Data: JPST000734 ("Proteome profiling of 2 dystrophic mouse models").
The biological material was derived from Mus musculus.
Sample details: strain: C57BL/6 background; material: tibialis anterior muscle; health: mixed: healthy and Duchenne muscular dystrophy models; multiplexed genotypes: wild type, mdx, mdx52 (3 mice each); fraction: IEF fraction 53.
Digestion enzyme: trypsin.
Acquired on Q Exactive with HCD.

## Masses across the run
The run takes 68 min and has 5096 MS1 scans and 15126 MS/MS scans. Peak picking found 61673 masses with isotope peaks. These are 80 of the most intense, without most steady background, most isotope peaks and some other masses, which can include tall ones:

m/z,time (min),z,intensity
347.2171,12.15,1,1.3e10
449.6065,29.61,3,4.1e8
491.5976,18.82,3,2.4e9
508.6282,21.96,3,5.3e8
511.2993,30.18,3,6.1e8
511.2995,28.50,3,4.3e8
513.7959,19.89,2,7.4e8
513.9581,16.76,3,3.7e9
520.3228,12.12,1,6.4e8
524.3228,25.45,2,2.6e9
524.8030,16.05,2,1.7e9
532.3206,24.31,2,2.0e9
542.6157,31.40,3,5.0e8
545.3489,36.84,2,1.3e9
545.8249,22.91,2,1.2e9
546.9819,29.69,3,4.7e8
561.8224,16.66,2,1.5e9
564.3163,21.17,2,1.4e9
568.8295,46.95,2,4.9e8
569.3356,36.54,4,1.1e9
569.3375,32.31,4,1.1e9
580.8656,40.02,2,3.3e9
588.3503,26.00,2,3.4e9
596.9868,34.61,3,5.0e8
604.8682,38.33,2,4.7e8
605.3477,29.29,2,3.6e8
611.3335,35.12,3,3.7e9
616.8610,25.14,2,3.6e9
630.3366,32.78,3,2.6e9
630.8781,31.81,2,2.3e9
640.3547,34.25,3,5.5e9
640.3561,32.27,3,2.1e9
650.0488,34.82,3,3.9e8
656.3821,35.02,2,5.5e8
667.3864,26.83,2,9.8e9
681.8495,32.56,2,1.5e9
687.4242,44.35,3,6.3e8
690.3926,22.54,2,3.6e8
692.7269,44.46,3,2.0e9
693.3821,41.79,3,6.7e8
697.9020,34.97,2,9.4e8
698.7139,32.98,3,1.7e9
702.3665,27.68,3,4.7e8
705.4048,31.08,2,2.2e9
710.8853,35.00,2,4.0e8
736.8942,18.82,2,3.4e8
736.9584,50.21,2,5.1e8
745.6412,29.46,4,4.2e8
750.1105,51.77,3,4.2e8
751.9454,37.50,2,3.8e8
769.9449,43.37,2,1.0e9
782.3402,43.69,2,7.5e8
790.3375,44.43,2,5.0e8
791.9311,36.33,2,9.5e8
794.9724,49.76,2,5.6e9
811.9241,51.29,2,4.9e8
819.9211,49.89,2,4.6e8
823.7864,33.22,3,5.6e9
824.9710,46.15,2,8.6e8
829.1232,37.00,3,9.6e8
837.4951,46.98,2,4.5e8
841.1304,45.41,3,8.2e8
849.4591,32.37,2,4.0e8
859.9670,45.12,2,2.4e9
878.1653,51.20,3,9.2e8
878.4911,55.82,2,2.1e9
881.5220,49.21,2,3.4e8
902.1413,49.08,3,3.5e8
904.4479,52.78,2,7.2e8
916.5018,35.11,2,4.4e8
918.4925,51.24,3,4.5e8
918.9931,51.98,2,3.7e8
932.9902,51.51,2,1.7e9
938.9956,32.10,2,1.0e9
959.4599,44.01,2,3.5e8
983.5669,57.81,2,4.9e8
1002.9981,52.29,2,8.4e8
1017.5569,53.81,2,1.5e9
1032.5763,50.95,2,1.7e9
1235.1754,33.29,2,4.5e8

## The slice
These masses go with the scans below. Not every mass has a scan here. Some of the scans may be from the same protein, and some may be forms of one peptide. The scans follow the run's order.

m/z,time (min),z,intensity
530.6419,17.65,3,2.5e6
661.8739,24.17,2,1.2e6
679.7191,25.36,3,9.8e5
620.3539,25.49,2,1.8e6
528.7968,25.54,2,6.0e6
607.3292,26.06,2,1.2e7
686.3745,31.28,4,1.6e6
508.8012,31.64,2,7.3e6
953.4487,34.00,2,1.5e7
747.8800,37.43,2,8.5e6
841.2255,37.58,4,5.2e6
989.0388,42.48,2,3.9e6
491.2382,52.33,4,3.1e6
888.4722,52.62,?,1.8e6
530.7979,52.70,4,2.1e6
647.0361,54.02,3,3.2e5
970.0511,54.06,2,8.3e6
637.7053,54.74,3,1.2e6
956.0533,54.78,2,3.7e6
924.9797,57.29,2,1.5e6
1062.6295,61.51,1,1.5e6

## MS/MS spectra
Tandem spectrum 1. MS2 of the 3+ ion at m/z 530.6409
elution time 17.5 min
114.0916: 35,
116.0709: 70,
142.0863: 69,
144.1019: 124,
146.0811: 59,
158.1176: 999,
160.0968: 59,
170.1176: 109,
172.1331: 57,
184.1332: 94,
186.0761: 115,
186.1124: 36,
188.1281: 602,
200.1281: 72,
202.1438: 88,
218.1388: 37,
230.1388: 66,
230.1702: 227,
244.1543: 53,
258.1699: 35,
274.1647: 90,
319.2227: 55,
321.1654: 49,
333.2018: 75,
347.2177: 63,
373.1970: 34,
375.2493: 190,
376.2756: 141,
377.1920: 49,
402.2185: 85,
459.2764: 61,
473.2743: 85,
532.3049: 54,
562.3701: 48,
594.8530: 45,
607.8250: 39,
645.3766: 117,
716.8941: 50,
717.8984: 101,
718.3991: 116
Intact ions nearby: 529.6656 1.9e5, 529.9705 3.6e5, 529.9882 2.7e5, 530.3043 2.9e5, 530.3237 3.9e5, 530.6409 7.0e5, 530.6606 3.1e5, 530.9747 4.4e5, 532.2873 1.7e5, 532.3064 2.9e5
First choice: [TMT6plex]-GDK[TMT6plex]GEPGDK[TMT6plex]
Probability: 0.90
From: Collagen alpha-2(I) chain (Col1a2, Q01149)
Matched peaks:
  230.1702 whole tag
  376.2756 y1
  645.3766 y4
  402.2185 b2
  473.2743 b5++
  594.8530 y7++
  607.8250 b8++

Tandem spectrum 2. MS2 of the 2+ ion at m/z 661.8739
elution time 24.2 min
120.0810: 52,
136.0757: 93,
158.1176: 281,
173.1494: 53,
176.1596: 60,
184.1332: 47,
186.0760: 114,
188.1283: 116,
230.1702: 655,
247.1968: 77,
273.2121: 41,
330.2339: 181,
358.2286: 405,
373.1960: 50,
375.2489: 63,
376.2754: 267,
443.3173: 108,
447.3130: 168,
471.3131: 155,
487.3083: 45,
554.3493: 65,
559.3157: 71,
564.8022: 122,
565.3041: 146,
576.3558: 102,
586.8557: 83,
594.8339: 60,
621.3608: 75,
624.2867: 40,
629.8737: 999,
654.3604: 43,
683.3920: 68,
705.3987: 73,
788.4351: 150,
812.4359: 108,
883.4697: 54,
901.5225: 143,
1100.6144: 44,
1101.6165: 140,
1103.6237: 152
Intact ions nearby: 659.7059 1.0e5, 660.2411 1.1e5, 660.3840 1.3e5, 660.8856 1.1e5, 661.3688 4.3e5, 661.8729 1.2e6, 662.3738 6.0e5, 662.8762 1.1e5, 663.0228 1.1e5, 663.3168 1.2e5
First choice: [TMT6plex]-QLM[Oxidation]EEAK[TMT6plex]
Probability: 0.95
From: Proline-rich protein 33 (Prr33, Q8C494)
Matched peaks:
  629.8737 precursor-CH4SO++
  230.1702 whole tag
  358.2286 b1
  376.2754 y1
  330.2339 a1
  447.3130 y2
  471.3131 b2
  788.4351 y5-CH4SO
  901.5225 y6-CH4SO
  812.4359 b5-CH4SO
  443.3173 a2
  576.3558 y3
  705.3987 y4
  683.3920 b4-CH4SO
  554.3493 b3-CH4SO
  883.4697 b6-CH4SO

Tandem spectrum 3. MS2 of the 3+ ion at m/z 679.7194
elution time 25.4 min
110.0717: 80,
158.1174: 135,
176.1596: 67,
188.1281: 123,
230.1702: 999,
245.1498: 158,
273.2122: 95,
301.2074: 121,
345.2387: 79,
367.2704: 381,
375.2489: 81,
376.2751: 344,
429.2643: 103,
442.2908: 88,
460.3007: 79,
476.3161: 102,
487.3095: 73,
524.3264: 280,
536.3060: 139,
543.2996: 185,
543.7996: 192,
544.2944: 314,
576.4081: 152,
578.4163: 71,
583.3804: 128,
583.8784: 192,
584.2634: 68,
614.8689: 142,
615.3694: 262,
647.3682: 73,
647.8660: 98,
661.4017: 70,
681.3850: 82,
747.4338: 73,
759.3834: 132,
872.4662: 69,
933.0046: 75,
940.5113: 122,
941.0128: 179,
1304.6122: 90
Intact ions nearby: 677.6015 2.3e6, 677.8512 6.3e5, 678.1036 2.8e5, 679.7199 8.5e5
First choice: [TMT6plex]-AQDTNLTSEDK[TMT6plex]K[TMT6plex]
Probability: 0.99
From: HAUS augmin-like complex subunit 4 (Haus4, Q8BFT2)
Matched peaks:
  230.1702 whole tag
  367.2704 y2++
  376.2751 y1
  544.2944 b3
  759.3834 b5
  301.2074 b1
  429.2643 b2
  273.2122 a1
  1304.6122 b10
  747.4338 y9++
  872.4662 b6

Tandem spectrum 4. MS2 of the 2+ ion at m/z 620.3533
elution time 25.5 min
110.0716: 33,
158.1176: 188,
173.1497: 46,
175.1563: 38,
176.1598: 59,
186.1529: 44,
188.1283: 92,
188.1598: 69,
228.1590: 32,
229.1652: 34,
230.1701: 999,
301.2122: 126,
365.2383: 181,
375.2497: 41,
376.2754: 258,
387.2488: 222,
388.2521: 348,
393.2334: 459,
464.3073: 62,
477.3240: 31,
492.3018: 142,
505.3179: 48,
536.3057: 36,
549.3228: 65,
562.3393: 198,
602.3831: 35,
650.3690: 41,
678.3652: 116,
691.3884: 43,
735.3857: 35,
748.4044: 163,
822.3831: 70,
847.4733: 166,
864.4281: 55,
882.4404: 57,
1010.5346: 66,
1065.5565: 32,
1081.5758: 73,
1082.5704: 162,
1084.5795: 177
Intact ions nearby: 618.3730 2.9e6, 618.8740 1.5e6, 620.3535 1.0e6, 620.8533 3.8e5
First choice: [TMT6plex]-YVGEGEK[TMT6plex]
Probability: 0.99
From: Spastin (Spast, Q9QYY8)
Matched peaks:
  230.1701 whole tag
  393.2334 b1
  376.2754 y1
  562.3393 y3
  365.2383 a1
  847.4733 y6
  748.4044 y5
  492.3018 b2
  678.3652 b4
  549.3228 b3
  464.3073 a2
  864.4281 b6
  505.3179 y2
  691.3884 y4
  650.3690 a4
  735.3857 b5

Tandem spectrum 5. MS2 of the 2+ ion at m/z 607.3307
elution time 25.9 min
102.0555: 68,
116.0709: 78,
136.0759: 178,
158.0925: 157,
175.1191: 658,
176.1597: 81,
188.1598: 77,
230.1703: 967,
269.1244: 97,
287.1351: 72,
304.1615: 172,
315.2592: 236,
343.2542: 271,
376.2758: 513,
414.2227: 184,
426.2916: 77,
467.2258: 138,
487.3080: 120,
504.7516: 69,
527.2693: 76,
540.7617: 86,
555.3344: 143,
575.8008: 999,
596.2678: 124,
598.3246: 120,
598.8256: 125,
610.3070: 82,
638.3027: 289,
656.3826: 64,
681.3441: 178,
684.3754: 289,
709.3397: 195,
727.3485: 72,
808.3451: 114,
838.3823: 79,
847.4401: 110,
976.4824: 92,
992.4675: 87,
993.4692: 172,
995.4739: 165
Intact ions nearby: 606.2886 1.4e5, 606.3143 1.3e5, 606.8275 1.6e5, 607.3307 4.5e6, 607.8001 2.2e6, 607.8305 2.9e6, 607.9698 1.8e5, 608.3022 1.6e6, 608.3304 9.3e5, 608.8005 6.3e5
First choice: unassigned

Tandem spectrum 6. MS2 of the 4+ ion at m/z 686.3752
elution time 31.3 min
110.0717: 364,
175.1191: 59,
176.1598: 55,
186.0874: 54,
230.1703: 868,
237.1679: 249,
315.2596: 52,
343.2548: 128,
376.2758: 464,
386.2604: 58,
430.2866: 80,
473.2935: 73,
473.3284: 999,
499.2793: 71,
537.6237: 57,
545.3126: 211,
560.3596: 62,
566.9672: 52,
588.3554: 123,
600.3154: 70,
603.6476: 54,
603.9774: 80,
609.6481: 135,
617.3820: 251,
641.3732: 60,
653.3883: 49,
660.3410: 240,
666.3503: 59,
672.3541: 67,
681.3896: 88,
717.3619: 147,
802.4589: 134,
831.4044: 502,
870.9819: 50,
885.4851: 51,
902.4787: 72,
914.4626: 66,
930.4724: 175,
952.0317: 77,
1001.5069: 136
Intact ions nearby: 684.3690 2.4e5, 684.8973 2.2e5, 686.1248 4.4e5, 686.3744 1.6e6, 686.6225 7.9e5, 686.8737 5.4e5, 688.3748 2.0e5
First choice: [TMT6plex]-LSDDGNVAHK[TMT6plex]N[Deamidated]SELGQGSPK[TMT6plex] with an M+1 precursor
Probability: 0.70
Could also be: [TMT6plex]-LSDDGNVAHK[TMT6plex]NSELGQGSPK[TMT6plex] with an M+2 precursor (confidence 0.20)
A deamidated peptide is hard to tell from a heavier isotope of the unmodified one.
From: Microtubule-associated protein (Map4, A0A0G2JFH2)
Matched peaks, taking the likeliest candidate:
  473.3284 y2
  230.1703 whole tag
  831.4044 b6
  376.2758 y1
  110.0717 imm(H)
  617.3820 y4
  237.1679 y2++
  660.3410 b4
  545.3126 b3
  930.4724 b7
  717.3619 b5
  1001.5069 b8
  609.6481 b13+++
  802.4589 y6
  343.2548 b1
  681.3896 int(AHK[TMT6plex]N[Deamidated])
  430.2866 b2
  473.2935 int(K[TMT6plex]N[Deamidated])
  902.4787 a7
  499.2793 b10+++
  560.3596 y3
  666.3503 b15+++
  537.6237 b11+++
  186.0874 int(GQ)
  315.2596 a1
  870.9819 y12++

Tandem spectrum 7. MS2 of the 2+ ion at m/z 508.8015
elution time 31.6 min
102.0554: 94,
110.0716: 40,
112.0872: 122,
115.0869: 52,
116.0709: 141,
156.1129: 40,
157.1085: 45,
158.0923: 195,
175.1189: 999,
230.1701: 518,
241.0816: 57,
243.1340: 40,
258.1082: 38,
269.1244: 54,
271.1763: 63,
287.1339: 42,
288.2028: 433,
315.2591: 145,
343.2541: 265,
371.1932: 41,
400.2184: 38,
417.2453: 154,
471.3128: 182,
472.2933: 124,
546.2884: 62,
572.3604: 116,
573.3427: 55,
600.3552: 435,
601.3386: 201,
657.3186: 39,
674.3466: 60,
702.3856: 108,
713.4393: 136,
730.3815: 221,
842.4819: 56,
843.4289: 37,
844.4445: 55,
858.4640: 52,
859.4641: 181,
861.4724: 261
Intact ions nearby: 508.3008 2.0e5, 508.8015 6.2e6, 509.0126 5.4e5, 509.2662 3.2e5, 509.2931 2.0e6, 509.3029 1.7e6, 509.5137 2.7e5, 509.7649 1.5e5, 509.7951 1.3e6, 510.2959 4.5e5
First choice: [TMT6plex]-LAGIEER
Probability: 0.35
Could also be: [TMT6plex]-IEAGIER (confidence 0.15)
More than one peptide fits the precursor and some of the fragments.
Matched peaks, taking the likeliest candidate:
  175.1189 y1
  230.1701 whole tag
  343.2541 b1
  158.0923 y1-NH3
  471.3128 b3
  315.2591 a1
  713.4393 b5
  112.0872 imm(R-NH3)
  102.0554 imm(E)
  546.2884 y4
  674.3466 y6
  842.4819 b6
  157.1085 y1-H2O
  287.1339 y2-NH3
  371.1932 int(AGIE)
  657.3186 y6-NH3

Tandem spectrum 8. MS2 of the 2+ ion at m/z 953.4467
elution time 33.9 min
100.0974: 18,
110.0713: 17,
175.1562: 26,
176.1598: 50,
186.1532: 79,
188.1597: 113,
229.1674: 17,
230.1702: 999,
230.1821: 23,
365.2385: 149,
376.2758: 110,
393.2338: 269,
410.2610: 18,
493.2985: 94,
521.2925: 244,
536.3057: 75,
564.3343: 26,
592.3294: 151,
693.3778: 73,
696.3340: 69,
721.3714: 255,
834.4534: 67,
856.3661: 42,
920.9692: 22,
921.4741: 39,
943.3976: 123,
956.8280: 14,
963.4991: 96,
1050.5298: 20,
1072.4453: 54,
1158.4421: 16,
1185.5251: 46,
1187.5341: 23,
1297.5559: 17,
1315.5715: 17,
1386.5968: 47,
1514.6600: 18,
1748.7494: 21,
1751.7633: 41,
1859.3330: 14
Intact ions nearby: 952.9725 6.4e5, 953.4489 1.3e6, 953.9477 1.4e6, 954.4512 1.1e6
First choice: [TMT6plex]-YQAELESC[Carbamidomethyl]C[Carbamidomethyl]C[Carbamidomethyl]K[TMT6plex]
Probability: 0.99
From: Mitochondrial potassium channel ATP-binding subunit (Abcb8, Q9CXJ4)
Matched peaks:
  230.1702 whole tag
  393.2338 b1
  721.3714 b4
  521.2925 b2
  592.3294 b3
  365.2385 a1
  943.3976 y5
  376.2758 y1
  963.4991 b6
  493.2985 a2
  536.3057 y2
  693.3778 a4
  696.3340 y3
  834.4534 b5
  1072.4453 y6
  1185.5251 y7
  856.3661 y4
  564.3343 a3
  1050.5298 b7

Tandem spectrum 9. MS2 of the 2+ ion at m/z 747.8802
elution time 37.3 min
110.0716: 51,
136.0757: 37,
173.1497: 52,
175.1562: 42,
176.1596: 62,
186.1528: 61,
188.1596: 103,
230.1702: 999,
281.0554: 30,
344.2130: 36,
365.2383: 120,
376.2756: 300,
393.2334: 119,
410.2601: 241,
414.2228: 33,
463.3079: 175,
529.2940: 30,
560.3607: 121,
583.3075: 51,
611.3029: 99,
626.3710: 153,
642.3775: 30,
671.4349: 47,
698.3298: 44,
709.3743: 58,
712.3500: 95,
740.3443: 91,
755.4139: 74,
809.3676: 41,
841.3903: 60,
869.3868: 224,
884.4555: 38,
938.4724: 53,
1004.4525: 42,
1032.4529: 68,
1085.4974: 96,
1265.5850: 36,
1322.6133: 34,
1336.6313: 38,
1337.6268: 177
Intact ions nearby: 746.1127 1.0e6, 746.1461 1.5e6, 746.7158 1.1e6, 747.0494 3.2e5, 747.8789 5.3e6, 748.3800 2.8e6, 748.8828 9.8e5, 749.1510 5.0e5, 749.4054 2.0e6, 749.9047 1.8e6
First choice: [TMT6plex]-YW[Dioxidation]EEYSK[TMT6plex]
Probability: 0.90
From: Cullin-2 (Cul2, Q9D4H8)
Matched peaks:
  230.1702 whole tag
  376.2756 y1
  869.3868 b4
  463.3079 y2
  626.3710 y3
  365.2383 a1
  393.2334 b1
  611.3029 b2
  1085.4974 y6-NH3
  712.3500 a3
  740.3443 b3
  755.4139 y4
  1032.4529 b5
  841.3903 a4
  583.3075 a2
  1004.4525 a5
  884.4555 y5
  136.0757 imm(Y)

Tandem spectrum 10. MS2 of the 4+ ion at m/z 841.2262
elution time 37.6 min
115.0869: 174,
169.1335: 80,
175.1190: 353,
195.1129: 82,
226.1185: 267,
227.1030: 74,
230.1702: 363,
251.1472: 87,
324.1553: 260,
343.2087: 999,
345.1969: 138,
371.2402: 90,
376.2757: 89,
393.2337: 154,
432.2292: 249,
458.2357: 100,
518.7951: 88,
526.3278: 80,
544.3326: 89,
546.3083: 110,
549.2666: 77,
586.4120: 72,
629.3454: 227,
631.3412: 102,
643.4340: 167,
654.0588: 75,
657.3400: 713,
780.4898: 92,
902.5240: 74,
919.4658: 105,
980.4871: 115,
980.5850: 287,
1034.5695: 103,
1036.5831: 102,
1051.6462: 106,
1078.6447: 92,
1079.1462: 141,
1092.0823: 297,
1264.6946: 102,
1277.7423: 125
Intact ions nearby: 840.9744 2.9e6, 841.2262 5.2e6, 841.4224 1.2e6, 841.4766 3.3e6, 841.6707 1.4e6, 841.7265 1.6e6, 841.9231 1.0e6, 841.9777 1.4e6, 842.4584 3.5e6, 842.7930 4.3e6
First choice: [TMT6plex]-DSPQPPEPQPVPEK[TMT6plex]VPEPK[TMT6plex]PEPVR with an M+1 precursor
Probability: 0.90
From: Striated muscle-specific serine/threonine-protein kinase (Speg, Q62407)
Matched peaks:
  657.3400 b4
  230.1702 whole tag
  175.1190 y1
  980.5850 y13++
  324.1553 int(PPE)
  432.2292 b2
  629.3454 a4
  1079.1462 y15++ iso1
  345.1969 b1
  1277.7423 y9
  980.4871 b7
  1051.6462 y7
  1078.6447 y15++
  371.2402 y3
  526.3278 y7++
  549.2666 int(PQPPE)
  654.0588 y13+++

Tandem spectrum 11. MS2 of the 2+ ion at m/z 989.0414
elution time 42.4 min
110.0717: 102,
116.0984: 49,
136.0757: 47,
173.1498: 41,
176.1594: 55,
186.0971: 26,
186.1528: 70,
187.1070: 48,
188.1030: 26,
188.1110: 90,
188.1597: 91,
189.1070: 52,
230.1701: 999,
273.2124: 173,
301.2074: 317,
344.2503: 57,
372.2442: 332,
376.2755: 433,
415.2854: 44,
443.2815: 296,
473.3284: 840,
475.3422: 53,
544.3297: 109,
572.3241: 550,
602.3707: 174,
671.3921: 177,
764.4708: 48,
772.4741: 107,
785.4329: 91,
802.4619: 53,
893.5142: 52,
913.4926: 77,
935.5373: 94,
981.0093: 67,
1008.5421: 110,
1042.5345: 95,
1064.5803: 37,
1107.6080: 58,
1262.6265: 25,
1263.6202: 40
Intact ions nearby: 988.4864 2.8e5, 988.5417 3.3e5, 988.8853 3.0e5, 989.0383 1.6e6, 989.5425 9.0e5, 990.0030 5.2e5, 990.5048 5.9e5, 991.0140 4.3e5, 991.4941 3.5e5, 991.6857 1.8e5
First choice: unidentified

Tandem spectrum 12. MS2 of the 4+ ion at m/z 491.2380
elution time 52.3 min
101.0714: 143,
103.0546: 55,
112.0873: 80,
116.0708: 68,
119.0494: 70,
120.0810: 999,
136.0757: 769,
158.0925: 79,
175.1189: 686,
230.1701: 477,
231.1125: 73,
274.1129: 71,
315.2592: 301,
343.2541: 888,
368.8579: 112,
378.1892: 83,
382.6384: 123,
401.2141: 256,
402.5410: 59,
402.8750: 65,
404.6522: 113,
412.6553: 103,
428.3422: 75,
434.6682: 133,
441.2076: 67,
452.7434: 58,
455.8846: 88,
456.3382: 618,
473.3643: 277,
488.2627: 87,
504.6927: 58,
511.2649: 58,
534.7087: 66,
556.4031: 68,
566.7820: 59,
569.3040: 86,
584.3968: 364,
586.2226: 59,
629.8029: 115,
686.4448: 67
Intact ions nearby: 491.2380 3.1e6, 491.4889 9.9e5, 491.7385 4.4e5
First choice: [TMT6plex]-LLQFYAETC[Carbamidomethyl]PAPER with a calcium ion in place of two protons (+37.947 Da); the site is not settled
Probability: 0.90
From: Unconventional myosin-Ic (Myo1c, Q9WTI7)
Matched peaks:
  120.0810 imm(F)
  343.2541 b1
  136.0757 imm(Y)
  175.1189 y1
  456.3382 b2
  230.1701 whole tag
  584.3968 b3
  315.2592 a1
  401.2141 y3
  101.0714 imm(Q)
  569.3040 y5
  112.0873 imm(R-NH3)
  158.0925 y1-NH3
  428.3422 a2
  556.4031 a3
  534.7087 y9++

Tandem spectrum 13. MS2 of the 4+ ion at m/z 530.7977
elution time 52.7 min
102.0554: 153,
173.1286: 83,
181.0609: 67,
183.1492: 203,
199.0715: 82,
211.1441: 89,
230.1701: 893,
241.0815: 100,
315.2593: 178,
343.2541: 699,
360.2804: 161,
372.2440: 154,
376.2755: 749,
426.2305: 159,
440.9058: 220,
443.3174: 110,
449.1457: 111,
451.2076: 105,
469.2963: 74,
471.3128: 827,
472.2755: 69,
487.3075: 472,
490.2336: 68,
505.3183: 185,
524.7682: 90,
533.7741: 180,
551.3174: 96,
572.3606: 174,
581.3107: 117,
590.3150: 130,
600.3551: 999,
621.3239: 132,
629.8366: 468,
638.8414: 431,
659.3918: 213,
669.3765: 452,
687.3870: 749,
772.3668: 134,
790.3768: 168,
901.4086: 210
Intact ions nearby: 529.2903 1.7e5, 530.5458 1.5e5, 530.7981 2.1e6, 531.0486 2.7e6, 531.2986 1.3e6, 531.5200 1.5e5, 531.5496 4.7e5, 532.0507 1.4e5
First choice: [TMT6plex]-LQESLPILQQPTEK[TMT6plex] + a calcium ion in place of two protons (+37.947 Da) (site open)
Probability: 0.40
From: Perilipin-3 (Plin3, Q9DBG5), if the peptide is right
Matched peaks:
  600.3551 b3
  230.1701 whole tag
  471.3128 b2
  376.2755 y1
  687.3870 b4
  343.2541 b1
  669.3765 b4-H2O
  659.3918 a4
  183.1492 int(LP-CO)
  315.2593 a1
  572.3606 a3
  102.0554 imm(E)
  443.3174 a2
  211.1441 int(LP)

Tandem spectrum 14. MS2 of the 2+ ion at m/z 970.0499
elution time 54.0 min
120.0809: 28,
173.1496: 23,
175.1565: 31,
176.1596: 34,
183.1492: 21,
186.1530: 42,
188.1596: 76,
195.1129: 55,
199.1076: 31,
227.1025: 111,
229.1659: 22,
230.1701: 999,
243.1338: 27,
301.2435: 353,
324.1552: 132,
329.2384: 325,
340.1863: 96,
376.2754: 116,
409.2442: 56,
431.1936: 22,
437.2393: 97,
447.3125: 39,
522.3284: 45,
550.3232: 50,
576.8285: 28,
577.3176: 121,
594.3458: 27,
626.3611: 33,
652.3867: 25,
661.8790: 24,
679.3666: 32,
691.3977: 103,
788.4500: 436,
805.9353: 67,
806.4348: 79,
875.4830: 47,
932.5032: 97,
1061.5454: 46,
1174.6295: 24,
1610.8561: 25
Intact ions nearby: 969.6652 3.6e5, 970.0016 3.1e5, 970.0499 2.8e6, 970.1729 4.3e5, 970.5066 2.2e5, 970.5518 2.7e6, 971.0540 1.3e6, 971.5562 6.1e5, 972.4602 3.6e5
First choice: [TMT6plex]-VPPELLEGSPPW[Dioxidation]K[TMT6plex]
Probability: 0.90
From: Microtubule-associated protein (Map4, A0A0G2JFH2)
Matched peaks:
  230.1701 whole tag
  788.4500 y4
  301.2435 a1
  329.2384 b1
  324.1552 int(PPE)
  577.3176 y2-NH3
  376.2754 y1
  227.1025 int(PE)
  691.3977 y3
  437.2393 int(PPEL)
  932.5032 y6
  340.1863 int(PEL)
  806.4348 y12++ iso1
  805.9353 y12++
  195.1129 int(PP)
  550.3232 int(PPELL)
  875.4830 y5
  1061.5454 y7
  679.3666 int(PPELLE)
  199.1076 int(PE-CO)
  594.3458 y2
  243.1338 int(EL)
  652.3867 b4
  1610.8561 y12
  1174.6295 y8

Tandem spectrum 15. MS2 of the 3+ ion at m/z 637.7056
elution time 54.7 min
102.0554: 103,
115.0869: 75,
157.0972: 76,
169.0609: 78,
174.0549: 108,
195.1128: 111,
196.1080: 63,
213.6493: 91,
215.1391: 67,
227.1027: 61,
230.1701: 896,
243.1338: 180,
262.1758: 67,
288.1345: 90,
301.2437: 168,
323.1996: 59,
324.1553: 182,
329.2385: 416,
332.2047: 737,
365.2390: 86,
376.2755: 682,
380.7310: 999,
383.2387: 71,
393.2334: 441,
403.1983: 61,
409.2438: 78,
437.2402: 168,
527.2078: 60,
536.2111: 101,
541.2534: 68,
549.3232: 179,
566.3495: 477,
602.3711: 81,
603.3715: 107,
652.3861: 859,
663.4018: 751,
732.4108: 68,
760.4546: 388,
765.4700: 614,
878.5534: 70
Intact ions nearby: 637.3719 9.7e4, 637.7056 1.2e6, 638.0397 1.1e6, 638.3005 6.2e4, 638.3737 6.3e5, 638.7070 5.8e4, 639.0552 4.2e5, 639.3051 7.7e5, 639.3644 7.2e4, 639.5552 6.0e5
Relative to scan 14, this peptide measures about 27.99 Da lighter. Recurring here: that scan's b1, b4 and y1. Moved by the same mass: that scan's y2 to 566.3495, y3 to 663.4018, y4 to 760.4546.
First choice: [TMT6plex]-VPPELLEGSPPW[Trp->Kynurenin]K[TMT6plex]
Probability: 0.90
From: Microtubule-associated protein (Map4, A0A0G2JFH2)
Matched peaks:
  380.7310 y4++
  230.1701 whole tag
  652.3861 b4
  663.4018 y3
  332.2047 y3++
  376.2755 y1
  765.4700 b5
  566.3495 y2
  329.2385 b1
  760.4546 y4
  324.1553 int(PPE)
  243.1338 int(EL)
  549.3232 y2-NH3
  301.2437 a1
  437.2402 int(PPEL)
  195.1128 int(PP)
  102.0554 imm(E)
  288.1345 int(PW[Trp->Kynurenin])
  878.5534 b6
  215.1391 int(EL-CO)
  227.1027 int(PE)

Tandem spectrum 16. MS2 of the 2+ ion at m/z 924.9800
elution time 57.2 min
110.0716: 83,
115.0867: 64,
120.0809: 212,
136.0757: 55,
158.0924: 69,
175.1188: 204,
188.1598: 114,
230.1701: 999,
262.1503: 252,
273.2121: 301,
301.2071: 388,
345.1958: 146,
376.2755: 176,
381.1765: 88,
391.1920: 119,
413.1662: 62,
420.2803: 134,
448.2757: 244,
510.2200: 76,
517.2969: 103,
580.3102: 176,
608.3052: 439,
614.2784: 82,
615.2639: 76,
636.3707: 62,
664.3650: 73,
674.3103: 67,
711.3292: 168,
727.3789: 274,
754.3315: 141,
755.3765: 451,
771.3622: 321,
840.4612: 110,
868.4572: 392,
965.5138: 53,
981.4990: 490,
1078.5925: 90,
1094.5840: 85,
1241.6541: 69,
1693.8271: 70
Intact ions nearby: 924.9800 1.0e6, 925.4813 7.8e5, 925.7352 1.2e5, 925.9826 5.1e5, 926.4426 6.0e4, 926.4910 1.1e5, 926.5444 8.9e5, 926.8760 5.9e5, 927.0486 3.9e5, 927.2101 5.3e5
First choice: [TMT6plex]-AFC[Carbamidomethyl]FLPLPPGEESR
Probability: 0.99
From: Sacsin (Sacs, Q9JLC8)
Matched peaks:
  230.1701 whole tag
  981.4990 y9
  755.3765 b4
  608.3052 b3
  868.4572 b5
  301.2071 b1
  771.3622 y7
  273.2121 a1
  727.3789 a4
  262.1503 y2
  448.2757 b2
  120.0809 imm(F)
  175.1188 y1
  580.3102 a3
  754.3315 y7-NH3
  420.2803 a2
  391.1920 y3
  840.4612 a5
  1078.5925 b7
  381.1765 int(PPGE)
  1094.5840 y10
  510.2200 int(PPGEE)
  1241.6541 y11
  158.0924 y1-NH3
  674.3103 y6
  413.1662 int(PGEE)
  965.5138 b6

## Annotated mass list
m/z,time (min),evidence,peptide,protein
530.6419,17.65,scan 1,[TMT6plex]-GDK[TMT6plex]GEPGDK[TMT6plex],Col1a2
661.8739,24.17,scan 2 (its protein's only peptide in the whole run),[TMT6plex]-QLM[Oxidation]EEAK[TMT6plex],Prr33 (rests on one peptide)
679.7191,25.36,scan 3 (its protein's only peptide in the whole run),[TMT6plex]-AQDTNLTSEDK[TMT6plex]K[TMT6plex],Haus4 (rests on one peptide)
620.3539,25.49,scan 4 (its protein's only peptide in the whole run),[TMT6plex]-YVGEGEK[TMT6plex],Spast (rests on one peptide)
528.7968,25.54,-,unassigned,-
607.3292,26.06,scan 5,unassigned,-
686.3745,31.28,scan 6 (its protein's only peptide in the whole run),[TMT6plex]-LSDDGNVAHK[TMT6plex]N[Deamidated]SELGQGSPK[TMT6plex] with an M+1 precursor (uncertain),Map4 (rests on one peptide)
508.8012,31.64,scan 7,[TMT6plex]-LAGIEER (only a guess),-
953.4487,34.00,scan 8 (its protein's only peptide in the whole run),[TMT6plex]-YQAELESC[Carbamidomethyl]C[Carbamidomethyl]C[Carbamidomethyl]K[TMT6plex],Abcb8 (rests on one peptide)
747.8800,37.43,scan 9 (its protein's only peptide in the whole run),[TMT6plex]-YW[Dioxidation]EEYSK[TMT6plex],Cul2 (rests on one peptide)
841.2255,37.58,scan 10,[TMT6plex]-DSPQPPEPQPVPEK[TMT6plex]VPEPK[TMT6plex]PEPVR with an M+1 precursor,Speg
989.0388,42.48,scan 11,unassigned,-
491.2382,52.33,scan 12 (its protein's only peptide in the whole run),[TMT6plex]-LLQFYAETC[Carbamidomethyl]PAPER + a calcium ion in place of two protons (+37.947 Da) (site open),Myo1c (rests on one peptide)
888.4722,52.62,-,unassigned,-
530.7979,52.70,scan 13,[TMT6plex]-LQESLPILQQPTEK[TMT6plex] with a calcium ion in place of two protons (+37.947 Da) (unlocalised) (only a guess),"Plin3, if the peptide is right"
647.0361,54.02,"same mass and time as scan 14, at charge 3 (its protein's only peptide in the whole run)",[TMT6plex]-VPPELLEGSPPW[Dioxidation]K[TMT6plex],Map4 (rests on one peptide)
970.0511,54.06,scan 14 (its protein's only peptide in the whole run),[TMT6plex]-VPPELLEGSPPW[Dioxidation]K[TMT6plex],Map4 (rests on one peptide)
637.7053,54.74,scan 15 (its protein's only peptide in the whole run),[TMT6plex]-VPPELLEGSPPW[Trp->Kynurenin]K[TMT6plex],Map4 (rests on one peptide)
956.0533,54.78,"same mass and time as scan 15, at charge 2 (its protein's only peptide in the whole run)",[TMT6plex]-VPPELLEGSPPW[Trp->Kynurenin]K[TMT6plex],Map4 (rests on one peptide)
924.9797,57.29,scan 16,[TMT6plex]-AFC[Carbamidomethyl]FLPLPPGEESR,Sacs
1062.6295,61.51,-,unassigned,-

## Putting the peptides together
- Scans 6, 14 and 15: 2 peptides of Microtubule-associated protein (Map4, A0A0G2JFH2). These scans cover residues 64-76 and 577-596 of its 1441 residues.